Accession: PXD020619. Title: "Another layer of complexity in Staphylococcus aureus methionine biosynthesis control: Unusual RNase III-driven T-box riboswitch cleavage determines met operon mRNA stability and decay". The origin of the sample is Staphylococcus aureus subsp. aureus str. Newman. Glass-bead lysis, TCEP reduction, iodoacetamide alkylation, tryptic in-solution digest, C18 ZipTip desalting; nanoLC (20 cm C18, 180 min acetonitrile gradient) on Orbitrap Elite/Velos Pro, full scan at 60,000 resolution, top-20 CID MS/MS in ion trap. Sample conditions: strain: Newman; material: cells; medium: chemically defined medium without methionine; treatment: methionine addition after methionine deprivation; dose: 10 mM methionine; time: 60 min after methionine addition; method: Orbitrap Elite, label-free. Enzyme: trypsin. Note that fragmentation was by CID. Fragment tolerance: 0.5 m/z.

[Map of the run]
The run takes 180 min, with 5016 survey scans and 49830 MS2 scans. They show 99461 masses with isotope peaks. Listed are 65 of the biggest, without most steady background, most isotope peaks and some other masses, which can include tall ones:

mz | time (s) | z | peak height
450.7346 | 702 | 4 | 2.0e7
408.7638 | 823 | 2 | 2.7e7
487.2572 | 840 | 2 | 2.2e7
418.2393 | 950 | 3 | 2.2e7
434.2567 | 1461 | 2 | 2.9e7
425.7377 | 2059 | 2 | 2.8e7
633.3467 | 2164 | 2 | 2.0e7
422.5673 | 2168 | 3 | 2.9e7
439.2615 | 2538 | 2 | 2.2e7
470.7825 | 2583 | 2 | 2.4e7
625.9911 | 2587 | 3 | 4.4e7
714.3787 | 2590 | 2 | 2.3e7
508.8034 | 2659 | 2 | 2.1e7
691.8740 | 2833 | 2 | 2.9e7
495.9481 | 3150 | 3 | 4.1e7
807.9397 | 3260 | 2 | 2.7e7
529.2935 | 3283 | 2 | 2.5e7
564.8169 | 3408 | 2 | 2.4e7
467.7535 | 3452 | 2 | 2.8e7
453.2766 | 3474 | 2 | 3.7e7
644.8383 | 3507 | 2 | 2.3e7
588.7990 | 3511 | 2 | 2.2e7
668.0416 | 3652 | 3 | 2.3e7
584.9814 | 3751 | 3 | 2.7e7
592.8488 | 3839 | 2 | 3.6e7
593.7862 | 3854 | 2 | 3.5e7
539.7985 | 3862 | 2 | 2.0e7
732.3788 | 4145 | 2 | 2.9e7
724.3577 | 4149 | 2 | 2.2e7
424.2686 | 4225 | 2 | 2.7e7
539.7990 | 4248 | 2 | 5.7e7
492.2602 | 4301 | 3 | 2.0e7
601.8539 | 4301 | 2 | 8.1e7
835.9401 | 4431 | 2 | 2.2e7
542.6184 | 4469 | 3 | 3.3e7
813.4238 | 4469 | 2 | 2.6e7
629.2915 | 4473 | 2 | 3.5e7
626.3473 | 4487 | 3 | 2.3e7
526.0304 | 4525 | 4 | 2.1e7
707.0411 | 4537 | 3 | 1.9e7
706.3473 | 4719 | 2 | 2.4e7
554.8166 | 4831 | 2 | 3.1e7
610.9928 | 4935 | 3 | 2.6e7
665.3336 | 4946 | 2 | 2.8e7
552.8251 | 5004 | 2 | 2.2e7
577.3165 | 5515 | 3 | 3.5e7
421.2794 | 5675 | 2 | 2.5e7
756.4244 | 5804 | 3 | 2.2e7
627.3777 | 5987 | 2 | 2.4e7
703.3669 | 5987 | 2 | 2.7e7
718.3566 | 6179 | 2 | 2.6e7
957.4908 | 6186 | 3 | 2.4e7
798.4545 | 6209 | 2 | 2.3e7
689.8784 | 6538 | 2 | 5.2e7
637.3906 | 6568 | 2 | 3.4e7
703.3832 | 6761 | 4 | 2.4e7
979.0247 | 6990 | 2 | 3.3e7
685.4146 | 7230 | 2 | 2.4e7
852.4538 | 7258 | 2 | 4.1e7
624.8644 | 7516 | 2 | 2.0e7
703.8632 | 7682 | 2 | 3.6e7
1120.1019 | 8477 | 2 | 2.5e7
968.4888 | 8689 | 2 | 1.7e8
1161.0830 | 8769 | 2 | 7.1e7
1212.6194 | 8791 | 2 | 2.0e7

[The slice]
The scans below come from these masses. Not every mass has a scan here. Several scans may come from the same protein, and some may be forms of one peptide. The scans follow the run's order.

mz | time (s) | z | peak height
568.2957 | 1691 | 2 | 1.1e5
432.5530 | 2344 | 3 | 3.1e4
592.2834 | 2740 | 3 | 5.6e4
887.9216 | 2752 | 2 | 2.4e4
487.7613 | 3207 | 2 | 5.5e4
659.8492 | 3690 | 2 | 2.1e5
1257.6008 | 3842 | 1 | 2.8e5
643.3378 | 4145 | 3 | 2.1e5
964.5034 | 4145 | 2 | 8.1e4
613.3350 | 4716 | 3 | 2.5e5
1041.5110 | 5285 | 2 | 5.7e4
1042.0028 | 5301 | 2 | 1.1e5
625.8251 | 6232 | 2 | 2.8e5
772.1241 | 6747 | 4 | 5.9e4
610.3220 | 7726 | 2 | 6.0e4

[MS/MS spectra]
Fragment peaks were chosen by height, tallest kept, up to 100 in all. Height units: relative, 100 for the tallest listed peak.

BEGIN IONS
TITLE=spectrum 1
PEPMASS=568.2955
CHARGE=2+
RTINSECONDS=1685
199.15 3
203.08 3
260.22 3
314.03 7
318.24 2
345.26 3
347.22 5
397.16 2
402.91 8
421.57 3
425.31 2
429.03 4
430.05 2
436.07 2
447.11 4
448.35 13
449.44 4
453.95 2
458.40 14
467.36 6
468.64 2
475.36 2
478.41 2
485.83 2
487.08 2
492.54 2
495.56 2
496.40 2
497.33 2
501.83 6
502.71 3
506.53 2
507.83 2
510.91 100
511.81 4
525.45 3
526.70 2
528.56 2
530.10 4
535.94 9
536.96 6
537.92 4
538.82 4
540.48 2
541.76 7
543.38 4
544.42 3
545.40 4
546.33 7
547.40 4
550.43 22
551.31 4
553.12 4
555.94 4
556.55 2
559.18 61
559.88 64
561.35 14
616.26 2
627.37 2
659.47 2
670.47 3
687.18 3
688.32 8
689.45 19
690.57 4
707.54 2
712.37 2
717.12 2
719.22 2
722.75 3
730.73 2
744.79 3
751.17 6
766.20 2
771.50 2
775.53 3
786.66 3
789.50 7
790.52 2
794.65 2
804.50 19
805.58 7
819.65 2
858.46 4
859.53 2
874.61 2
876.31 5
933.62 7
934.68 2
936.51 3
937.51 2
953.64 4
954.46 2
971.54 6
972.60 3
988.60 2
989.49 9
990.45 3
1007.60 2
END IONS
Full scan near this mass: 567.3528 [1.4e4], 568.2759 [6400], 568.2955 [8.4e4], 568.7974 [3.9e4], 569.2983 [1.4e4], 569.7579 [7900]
Match: DSEDKLTSIK
Assignment confidence: confident, 99%
Fragment ions:
b2	203.08
y2	260.22
b3-H2O	314.03
y3	347.22
y7^2+	402.91
b4	447.11
y4	448.35
y4 13C	449.44
y8-H2O^2+	458.40
y9^2+	510.91
y5-H2O	543.38
precursor-H2O^2+	559.18
y5	561.35
b6	688.32
y6	689.45
y6 13C	690.57
b7	789.50
b7 13C	790.52
y7	804.50
y7 13C	805.58
b8-H2O	858.46
b8-H2O 13C	859.53
b8	876.31
y8	933.62
y8 13C	934.68
b9-H2O	971.54
b9-H2O 13C	972.60
b9	989.49
b9 13C	990.45

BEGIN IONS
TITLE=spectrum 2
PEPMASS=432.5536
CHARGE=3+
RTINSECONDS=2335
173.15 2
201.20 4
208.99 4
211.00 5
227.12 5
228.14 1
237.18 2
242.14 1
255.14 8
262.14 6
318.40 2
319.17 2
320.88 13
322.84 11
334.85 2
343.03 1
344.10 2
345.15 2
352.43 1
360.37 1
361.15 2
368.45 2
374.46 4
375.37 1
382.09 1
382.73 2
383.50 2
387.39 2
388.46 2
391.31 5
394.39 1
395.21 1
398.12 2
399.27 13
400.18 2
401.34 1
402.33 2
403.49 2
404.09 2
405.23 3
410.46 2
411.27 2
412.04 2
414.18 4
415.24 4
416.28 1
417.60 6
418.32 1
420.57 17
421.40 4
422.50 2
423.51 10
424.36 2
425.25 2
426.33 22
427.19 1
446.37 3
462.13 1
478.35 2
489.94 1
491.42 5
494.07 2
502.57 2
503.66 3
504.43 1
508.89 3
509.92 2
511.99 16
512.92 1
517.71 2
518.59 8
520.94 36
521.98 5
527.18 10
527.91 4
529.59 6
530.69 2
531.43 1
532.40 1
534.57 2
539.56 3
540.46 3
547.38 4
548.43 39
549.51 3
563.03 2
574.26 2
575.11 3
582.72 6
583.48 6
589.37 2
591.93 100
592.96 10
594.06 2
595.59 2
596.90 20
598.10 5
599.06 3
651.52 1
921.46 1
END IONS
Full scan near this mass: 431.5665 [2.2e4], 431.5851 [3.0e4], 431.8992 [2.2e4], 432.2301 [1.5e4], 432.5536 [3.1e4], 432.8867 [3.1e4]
Match: LSNFLKDSEDK
Assignment confidence: probable, 95%
Fragment ions:
a2	173.15
b2	201.20
y2	262.14
y3	391.31
y8^2+	491.42
b9^2+	517.71
y9^2+	548.43
y10^2+	591.93

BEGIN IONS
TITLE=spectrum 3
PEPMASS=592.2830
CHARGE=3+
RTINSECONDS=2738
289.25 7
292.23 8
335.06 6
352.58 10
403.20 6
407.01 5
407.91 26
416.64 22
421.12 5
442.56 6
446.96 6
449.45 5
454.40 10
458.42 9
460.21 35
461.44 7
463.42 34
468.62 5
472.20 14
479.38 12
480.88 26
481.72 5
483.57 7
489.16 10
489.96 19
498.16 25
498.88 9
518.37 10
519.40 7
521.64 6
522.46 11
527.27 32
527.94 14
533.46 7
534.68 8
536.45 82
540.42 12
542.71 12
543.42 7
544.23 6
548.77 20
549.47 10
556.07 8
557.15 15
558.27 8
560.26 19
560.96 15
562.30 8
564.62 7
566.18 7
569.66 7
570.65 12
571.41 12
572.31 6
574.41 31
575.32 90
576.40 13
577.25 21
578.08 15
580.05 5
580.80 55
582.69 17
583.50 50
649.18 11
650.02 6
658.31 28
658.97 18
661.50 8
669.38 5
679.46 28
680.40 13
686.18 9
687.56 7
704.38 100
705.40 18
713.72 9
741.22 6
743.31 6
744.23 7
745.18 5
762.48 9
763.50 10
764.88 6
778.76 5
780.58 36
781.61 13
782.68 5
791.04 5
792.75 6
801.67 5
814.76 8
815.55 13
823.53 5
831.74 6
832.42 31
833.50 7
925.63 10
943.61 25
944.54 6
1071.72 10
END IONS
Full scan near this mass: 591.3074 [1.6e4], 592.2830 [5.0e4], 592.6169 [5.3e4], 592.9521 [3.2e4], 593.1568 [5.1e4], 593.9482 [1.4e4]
Match: LDHITVTYQEDGNNR
Assignment confidence: confident, 99%
Fragment ions:
y2	289.25
y3	403.20
y4	460.21
b8-H2O^2+	463.42
b4	479.38
b9^2+	536.45
y9^2+	548.77
y5	575.32
y5 13C	576.40
b11^2+	658.31
b6	679.46
b6 13C	680.40
y6	704.38
b7-H2O	762.48
b7	780.58
b7 13C	781.61
y7	832.42
y7 13C	833.50
b8	943.61
b8 13C	944.54
b9	1071.72

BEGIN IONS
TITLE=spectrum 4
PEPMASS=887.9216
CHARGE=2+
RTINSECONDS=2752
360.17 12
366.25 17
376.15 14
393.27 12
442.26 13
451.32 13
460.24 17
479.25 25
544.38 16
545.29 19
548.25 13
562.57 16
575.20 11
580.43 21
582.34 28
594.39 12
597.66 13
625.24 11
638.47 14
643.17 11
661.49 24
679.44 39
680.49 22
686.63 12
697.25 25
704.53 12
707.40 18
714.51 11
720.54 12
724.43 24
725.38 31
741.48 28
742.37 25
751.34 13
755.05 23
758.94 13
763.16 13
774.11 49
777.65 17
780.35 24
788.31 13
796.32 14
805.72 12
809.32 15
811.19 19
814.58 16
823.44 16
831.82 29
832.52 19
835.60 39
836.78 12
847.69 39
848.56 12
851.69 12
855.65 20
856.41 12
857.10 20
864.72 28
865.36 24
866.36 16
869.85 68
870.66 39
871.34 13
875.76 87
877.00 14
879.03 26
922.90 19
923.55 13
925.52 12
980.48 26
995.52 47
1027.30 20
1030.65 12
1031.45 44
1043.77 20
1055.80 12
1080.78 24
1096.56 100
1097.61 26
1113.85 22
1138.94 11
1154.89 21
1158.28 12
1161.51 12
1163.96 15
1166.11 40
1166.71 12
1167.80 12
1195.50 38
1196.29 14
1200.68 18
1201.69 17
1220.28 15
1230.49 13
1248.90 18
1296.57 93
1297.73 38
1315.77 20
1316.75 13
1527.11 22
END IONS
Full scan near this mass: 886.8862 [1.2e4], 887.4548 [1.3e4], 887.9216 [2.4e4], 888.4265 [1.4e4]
The same neutral mass as scan 3, in a different charge state and at about the same time. The peaks in common include that scan's b4, b6, b7, y4, y5 and y7.
Match: LDHITVTYQEDGNNR
Assignment confidence: confident, 99%
Fragment ions:
b3	366.25
y4-H2O	442.26
a4	451.32
y4	460.24
b4	479.25
y5	575.20
b5	580.43
b6-H2O	661.49
b6	679.44
b6 13C	680.49
y13^2+	774.11
b7	780.35
y7	832.52
precursor-H2O^2+	879.03
b8-H2O	925.52
y8	995.52
y9	1096.56
y9 13C	1097.61
y10	1195.50
b10	1200.68
b10 13C	1201.69
y11	1296.57
y11 13C	1297.73

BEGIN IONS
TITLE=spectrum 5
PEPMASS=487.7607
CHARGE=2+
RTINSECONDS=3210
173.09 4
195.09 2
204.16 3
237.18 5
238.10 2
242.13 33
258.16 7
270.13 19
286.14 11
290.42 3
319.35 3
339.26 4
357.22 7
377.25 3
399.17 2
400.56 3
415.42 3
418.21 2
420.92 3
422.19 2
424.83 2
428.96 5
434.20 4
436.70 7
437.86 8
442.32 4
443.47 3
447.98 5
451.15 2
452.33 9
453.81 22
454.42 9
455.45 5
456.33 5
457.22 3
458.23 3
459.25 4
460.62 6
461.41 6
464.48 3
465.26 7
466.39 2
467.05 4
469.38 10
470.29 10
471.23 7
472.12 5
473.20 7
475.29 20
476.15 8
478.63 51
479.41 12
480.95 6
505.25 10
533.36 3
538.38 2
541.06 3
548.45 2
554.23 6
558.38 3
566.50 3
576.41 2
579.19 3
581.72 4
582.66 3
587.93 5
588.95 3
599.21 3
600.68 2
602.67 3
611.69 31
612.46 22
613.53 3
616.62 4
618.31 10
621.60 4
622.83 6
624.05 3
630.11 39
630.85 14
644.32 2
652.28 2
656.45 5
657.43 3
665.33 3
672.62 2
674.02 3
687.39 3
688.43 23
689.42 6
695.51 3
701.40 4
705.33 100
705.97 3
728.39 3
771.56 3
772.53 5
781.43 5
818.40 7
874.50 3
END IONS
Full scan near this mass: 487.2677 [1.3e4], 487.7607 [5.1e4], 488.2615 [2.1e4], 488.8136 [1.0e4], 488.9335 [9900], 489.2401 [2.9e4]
Match: [Carbamidomethyl]-VLSIADDGK
Assignment confidence: likely, 70%
Close rivals: something unlisted, unlikely, 30%
Fragment ions:
y2	204.16
a2	242.13
b2	270.13
b3-H2O	339.26
b3	357.22
y4	434.20
b4-H2O	452.33
precursor-H2O^2+	478.63
y5	505.25
y6	618.31
b6	656.45
b6 13C	657.43
y7	705.33
y8	818.40

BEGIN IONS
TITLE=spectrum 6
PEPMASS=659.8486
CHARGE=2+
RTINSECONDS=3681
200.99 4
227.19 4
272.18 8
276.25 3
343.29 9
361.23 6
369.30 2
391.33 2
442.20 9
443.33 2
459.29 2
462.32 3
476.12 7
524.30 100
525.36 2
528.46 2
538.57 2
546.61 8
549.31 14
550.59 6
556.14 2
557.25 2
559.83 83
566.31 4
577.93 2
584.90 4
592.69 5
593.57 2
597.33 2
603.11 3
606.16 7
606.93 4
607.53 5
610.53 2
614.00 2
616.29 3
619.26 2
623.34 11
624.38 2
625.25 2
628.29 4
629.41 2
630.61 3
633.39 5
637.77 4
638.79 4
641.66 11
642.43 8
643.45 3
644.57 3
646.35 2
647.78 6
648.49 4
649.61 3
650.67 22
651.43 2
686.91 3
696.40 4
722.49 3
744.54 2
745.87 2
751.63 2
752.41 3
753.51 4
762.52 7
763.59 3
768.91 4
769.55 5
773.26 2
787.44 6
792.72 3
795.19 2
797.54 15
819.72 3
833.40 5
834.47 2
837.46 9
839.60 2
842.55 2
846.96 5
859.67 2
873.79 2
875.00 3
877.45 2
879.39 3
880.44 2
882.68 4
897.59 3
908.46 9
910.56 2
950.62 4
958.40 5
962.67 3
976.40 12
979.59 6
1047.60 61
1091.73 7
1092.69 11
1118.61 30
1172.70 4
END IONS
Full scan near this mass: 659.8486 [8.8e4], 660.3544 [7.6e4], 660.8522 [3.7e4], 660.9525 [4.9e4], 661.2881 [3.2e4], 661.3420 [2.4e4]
Match: SIAPYETDVPVK
Assignment confidence: confident, 99%
Fragment ions:
b3	272.18
y3	343.29
b4	369.30
y4	442.20
y4 13C	443.33
y9^2+	524.30
y5	557.25
y10^2+	559.83
a6	633.39
precursor-H2O^2+	650.67
b7	762.52
b7 13C	763.59
y7	787.44
b8	877.45
b9-H2O	958.40
b9	976.40
y9	1047.60
y10	1118.61
b11	1172.70

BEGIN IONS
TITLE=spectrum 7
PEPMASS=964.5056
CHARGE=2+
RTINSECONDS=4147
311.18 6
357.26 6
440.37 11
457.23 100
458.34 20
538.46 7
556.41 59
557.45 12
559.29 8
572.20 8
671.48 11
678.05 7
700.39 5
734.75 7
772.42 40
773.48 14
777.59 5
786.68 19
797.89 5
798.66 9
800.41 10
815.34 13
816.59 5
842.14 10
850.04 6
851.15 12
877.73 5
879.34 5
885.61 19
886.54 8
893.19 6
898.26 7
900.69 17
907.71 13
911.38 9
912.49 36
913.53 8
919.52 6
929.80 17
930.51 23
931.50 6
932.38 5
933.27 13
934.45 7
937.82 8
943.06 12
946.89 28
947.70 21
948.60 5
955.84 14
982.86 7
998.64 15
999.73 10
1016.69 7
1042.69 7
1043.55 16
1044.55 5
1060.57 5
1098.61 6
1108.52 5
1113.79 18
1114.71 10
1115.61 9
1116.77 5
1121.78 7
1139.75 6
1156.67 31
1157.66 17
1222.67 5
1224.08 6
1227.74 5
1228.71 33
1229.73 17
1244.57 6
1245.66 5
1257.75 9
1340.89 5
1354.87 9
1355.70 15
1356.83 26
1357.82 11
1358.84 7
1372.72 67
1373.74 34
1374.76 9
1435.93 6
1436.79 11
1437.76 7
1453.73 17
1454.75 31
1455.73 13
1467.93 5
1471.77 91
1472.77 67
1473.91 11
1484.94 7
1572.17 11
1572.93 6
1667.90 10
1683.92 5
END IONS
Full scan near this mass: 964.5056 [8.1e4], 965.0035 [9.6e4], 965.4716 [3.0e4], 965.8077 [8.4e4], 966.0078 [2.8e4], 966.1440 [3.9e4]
Match: NLESQKDDLITDVPVNK
Assignment confidence: confident, 99%
Fragment ions:
b3	357.26
y4-NH3	440.37
y4	457.23
y4 13C	458.34
y5-H2O	538.46
y5	556.41
y5 13C	557.45
b5	572.20
y6	671.48
b6	700.39
y7	772.42
y7 13C	773.48
y14^2+	786.68
b7	815.34
y15-H2O^2+	842.14
y15^2+	851.15
y8	885.61
y8 13C	886.54
y16^2+	907.71
b8-H2O	912.49
b8	930.51
b8 13C	931.50
precursor-H2O^2+	955.84
y9	998.64
y9 13C	999.73
b9	1043.55
b9 13C	1044.55
y10	1113.79
y10 13C	1114.71
b10-NH3	1139.75
b10	1156.67
b10 13C	1157.66
y11	1228.71
y11 13C	1229.73
b11	1257.75
b12-NH3	1355.70
y12	1356.83
y12 13C	1357.82
b12	1372.72
b12 13C	1373.74
b13-H2O	1453.73
b13-NH3	1454.75
b13-NH3 13C	1455.73
y13-NH3	1467.93
b13	1471.77
b13 13C	1472.77
y13	1484.94
b15	1667.90
y15-NH3	1683.92

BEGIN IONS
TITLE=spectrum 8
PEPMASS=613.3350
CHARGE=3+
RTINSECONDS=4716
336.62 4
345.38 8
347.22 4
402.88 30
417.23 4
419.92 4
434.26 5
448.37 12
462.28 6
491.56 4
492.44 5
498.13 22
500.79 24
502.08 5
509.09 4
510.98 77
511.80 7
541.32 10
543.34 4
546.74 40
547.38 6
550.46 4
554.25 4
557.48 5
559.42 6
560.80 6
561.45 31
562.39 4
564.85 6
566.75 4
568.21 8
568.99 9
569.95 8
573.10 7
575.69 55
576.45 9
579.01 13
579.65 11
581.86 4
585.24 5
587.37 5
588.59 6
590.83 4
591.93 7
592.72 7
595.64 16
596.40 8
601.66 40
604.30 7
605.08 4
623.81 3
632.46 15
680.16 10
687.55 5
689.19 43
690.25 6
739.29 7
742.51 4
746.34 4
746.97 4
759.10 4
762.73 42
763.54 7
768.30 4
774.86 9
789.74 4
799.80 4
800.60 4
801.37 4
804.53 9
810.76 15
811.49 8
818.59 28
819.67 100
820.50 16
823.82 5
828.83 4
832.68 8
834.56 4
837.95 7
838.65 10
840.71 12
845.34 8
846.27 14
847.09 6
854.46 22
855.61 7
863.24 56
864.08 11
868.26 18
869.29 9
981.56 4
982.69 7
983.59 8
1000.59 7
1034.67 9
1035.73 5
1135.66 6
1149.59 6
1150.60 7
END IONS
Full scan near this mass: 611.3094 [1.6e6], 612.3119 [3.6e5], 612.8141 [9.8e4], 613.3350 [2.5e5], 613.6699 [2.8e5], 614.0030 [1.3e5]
Compared with scan 2, the neutral mass is about 542.34 Da heavier. Shifted by that mass, divided by the ion's charge: scan 2's y2 to 804.53 (y7 here), y8^2+ to 762.73 (y13^2+ here), y9^2+ to 819.67 (y14^2+ here), y10^2+ to 863.24 (y15^2+ here).
Match: LSNFLKDSEDKLTSIK
Assignment confidence: confident, 99%
Fragment ions:
y3	347.22
y7^2+	402.88
y4	448.37
b4	462.28
b13^3+	498.13
y9^2+	510.98
y14^3+	546.74
y5	561.45
y5 13C	562.39
y10^2+	568.21
b10^2+ or y15^3+	575.69
y11^2+	632.46
y12-H2O^2+	680.16
y12^2+	689.19
y13^2+	762.73
y7	804.53
y14-H2O^2+	810.76
b7	818.59
y14^2+	819.67
y15^2+	863.24
b9	1034.67
b9 13C	1035.73
y10	1135.66
b10	1149.59

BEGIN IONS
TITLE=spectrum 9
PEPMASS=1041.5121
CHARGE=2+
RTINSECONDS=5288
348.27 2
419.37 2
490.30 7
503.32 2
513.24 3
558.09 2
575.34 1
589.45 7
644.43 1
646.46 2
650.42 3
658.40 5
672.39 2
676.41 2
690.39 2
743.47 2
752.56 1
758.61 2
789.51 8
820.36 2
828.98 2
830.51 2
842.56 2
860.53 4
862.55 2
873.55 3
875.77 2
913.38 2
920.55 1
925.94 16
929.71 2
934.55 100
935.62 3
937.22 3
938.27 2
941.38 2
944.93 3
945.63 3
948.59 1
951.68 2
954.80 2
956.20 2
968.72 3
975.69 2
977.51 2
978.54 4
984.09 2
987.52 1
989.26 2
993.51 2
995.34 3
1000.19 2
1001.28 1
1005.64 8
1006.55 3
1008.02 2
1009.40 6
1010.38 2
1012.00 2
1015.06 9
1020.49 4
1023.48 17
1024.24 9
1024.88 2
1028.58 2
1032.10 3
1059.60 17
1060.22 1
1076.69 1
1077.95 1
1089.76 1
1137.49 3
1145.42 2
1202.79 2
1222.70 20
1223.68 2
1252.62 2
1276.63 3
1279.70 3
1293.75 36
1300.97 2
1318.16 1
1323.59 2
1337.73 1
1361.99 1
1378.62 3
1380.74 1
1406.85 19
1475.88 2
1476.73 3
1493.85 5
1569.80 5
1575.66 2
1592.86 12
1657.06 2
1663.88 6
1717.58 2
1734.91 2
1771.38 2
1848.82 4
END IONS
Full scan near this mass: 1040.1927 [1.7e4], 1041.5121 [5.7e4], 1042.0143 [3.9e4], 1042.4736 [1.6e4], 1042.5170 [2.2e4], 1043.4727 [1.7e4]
Match: DVPNSYIAYNDQIVAANSK
Assignment confidence: confident, 99%
Fragment ions:
y3	348.27
y5	490.30
b5	513.24
y6	589.45
b6-H2O	658.40
b6	676.41
b7	789.51
y8	830.51
b8-H2O	842.56
b8	860.53
y17-H2O^2+ or y17-NH3^2+	925.94
y17^2+	934.55
y9	945.63
b9-H2O	1005.64
b9	1023.48
y10	1059.60
b10	1137.49
y11	1222.70
y11 13C	1223.68
y12-NH3	1276.63
y12	1293.75
y13	1406.85
b13-NH3	1476.73
b13	1493.85
y14	1569.80
b14	1592.86
b15	1663.88
b17	1848.82

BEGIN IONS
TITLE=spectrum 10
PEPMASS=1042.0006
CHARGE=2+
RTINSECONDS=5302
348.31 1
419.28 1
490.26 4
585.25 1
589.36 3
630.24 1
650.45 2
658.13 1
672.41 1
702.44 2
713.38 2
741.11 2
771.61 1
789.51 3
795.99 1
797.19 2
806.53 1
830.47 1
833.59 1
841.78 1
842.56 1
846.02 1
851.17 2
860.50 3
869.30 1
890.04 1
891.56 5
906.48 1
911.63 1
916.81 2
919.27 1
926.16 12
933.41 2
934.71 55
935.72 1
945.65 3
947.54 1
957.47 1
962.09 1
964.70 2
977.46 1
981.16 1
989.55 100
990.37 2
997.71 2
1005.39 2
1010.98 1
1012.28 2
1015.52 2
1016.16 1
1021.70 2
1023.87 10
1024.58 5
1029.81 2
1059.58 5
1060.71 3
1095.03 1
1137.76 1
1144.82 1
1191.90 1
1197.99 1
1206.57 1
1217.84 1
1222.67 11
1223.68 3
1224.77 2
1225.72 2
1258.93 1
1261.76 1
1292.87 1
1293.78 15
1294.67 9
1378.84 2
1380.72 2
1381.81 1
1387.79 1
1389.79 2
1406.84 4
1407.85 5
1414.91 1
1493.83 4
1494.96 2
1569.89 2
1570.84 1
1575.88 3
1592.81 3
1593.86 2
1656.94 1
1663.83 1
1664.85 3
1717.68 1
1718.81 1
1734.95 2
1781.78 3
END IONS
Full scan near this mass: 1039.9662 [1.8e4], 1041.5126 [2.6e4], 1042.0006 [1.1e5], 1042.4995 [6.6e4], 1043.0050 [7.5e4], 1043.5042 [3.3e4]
Match: DVPNSYIAYNDQIVAANSK isolated at M+1
Assignment confidence: likely, 65%
Close rivals: DVPNSYIAYN[Deamidated]DQIVAANSK, unlikely, 20%; something unlisted, unlikely, 15%
The 1 Da shift has two readings: isotope or deamidation.
Fragment ions under the best match:
y5	490.26
y6	589.36
b7	789.51
b8	860.50
y17^2+	934.71
y9	945.65
y10	1059.58
y10 13C	1060.71
y11	1222.67
y11 13C	1223.68
y12	1293.78
y12 13C	1294.67
b12	1380.72
b12 13C	1381.81
y13	1406.84
b13	1493.83
b13 13C	1494.96
b14-NH3	1575.88
b14	1592.81
b14 13C	1593.86

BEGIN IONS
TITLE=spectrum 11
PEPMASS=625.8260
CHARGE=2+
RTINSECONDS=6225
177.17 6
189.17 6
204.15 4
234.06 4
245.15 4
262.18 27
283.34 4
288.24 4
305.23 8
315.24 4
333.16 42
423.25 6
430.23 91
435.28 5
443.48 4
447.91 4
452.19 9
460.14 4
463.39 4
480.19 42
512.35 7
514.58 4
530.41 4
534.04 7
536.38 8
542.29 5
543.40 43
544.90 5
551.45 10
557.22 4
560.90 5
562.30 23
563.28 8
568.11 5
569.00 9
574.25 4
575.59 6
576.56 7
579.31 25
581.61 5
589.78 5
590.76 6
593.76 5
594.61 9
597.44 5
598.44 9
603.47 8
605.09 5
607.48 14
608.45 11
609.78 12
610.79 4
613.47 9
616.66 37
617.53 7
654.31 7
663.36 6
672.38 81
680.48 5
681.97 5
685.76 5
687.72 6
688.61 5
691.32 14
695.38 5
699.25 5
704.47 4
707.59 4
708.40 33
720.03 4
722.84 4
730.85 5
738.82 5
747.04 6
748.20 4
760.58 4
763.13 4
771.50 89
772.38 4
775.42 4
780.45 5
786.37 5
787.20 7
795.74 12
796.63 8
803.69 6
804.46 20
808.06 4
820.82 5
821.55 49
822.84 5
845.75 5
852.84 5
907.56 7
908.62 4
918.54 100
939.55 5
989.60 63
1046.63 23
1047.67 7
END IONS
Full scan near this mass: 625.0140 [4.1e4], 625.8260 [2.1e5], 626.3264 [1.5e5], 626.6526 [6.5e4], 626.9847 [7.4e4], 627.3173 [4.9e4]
Match: [Carbamidomethyl]-FGAFVELPEGK
Assignment confidence: likely, 75%
Close rivals: something unlisted, unlikely, 25%
Fragment ions:
a1	177.17
y2	204.15
b2	262.18
a3	305.23
y3 or b3	333.16
y4	430.23
b4	480.19
y5	543.40
b5	579.31
precursor-H2O^2+	616.66
y6	672.38
b6	708.40
y7	771.50
y7 13C	772.38
b7-NH3	804.46
b7	821.55
y8	918.54
y9	989.60
y10	1046.63

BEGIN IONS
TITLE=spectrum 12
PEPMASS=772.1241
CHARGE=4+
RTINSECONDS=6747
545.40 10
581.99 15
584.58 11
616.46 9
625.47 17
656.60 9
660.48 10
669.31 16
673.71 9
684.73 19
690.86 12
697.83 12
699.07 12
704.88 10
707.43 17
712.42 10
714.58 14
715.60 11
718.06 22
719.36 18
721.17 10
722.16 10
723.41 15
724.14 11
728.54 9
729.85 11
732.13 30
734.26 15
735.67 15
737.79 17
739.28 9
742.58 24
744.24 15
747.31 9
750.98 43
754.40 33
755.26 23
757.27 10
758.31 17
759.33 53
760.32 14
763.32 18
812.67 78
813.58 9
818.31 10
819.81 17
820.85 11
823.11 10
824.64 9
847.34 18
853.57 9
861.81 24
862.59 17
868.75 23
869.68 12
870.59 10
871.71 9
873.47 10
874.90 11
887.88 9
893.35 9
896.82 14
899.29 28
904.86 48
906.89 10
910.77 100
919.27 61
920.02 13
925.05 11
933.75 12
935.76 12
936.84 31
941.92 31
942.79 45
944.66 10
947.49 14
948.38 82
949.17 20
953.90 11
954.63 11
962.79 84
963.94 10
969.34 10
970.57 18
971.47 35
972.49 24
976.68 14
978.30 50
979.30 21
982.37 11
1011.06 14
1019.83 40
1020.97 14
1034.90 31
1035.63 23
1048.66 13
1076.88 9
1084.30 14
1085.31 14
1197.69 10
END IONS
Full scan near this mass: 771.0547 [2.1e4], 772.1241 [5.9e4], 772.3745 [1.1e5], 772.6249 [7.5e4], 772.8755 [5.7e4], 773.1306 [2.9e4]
Match: DGAINKGDYNNSNVDDLINQLNHTVDVK
Assignment confidence: probable, 95%
Fragment ions:
b14^2+	732.13
y14^2+ or y7	812.67
y24^3+	910.77
y16^2+	919.27
y25^3+	948.38
y17^2+	962.79
y18^2+	1019.83

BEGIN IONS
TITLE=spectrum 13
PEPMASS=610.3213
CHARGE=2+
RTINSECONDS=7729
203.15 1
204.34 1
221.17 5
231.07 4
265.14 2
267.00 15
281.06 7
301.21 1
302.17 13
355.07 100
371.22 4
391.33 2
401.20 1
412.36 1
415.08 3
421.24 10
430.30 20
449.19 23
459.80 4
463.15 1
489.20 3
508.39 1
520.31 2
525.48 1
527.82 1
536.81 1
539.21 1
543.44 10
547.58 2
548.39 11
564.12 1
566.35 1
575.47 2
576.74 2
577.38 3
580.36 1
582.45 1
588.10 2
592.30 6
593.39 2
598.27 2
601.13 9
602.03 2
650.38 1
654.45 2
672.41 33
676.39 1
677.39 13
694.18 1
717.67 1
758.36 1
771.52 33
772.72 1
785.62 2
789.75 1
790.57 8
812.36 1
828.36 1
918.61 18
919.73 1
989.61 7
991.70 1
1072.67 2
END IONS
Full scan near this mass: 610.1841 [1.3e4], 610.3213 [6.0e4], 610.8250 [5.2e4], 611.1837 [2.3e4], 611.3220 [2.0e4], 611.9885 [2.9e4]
Match: not identified

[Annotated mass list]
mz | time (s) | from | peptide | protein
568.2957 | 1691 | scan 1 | DSEDKLTSIK | Polyribonucleotide nucleotidyltransferase (A0A0H3K746)
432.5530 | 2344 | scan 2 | LSNFLKDSEDK | Polyribonucleotide nucleotidyltransferase (A0A0H3K746)
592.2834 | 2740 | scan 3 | LDHITVTYQEDGNNR | ABC transporter, substrate-binding protein (A0A0H3KDN6)
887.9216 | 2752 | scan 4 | LDHITVTYQEDGNNR | ABC transporter, substrate-binding protein (A0A0H3KDN6)
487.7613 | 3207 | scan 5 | [Carbamidomethyl]-VLSIADDGK (uncertain) | Polyribonucleotide nucleotidyltransferase (A0A0H3K746), if the peptide is right
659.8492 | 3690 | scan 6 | SIAPYETDVPVK | ABC transporter, substrate-binding protein (A0A0H3KDN6)
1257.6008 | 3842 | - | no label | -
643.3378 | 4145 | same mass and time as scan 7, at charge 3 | NLESQKDDLITDVPVNK | ABC transporter, substrate-binding protein (A0A0H3KDN6)
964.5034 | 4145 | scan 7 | NLESQKDDLITDVPVNK | ABC transporter, substrate-binding protein (A0A0H3KDN6)
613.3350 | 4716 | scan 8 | LSNFLKDSEDKLTSIK | Polyribonucleotide nucleotidyltransferase (A0A0H3K746)
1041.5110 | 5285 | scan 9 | DVPNSYIAYNDQIVAANSK | ABC transporter, substrate-binding protein (A0A0H3KDN6)
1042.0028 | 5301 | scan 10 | DVPNSYIAYNDQIVAANSK isolated at M+1 (uncertain) | ABC transporter, substrate-binding protein (A0A0H3KDN6)
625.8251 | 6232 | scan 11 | [Carbamidomethyl]-FGAFVELPEGK (uncertain) | Polyribonucleotide nucleotidyltransferase (A0A0H3K746), if the peptide is right
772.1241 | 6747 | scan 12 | DGAINKGDYNNSNVDDLINQLNHTVDVK | ABC transporter, substrate-binding protein (A0A0H3KDN6)
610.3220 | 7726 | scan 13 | no label | -

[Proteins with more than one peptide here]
- Scans 1, 2 and 8: 3 peptides of Polyribonucleotide nucleotidyltransferase (NWMN_0470, A0A0H3K746). These scans cover residues 104-119 of its 133 residues. Scans 5 and 11 may belong here too.
- Scans 3, 4, 6, 7, 9, 10 and 12: 5 peptides of ABC transporter, substrate-binding protein (NWMN_0173, A0A0H3KDN6). These scans cover residues 39-50, 200-214, 217-233, 408-435 and 451-469 of its 491 residues.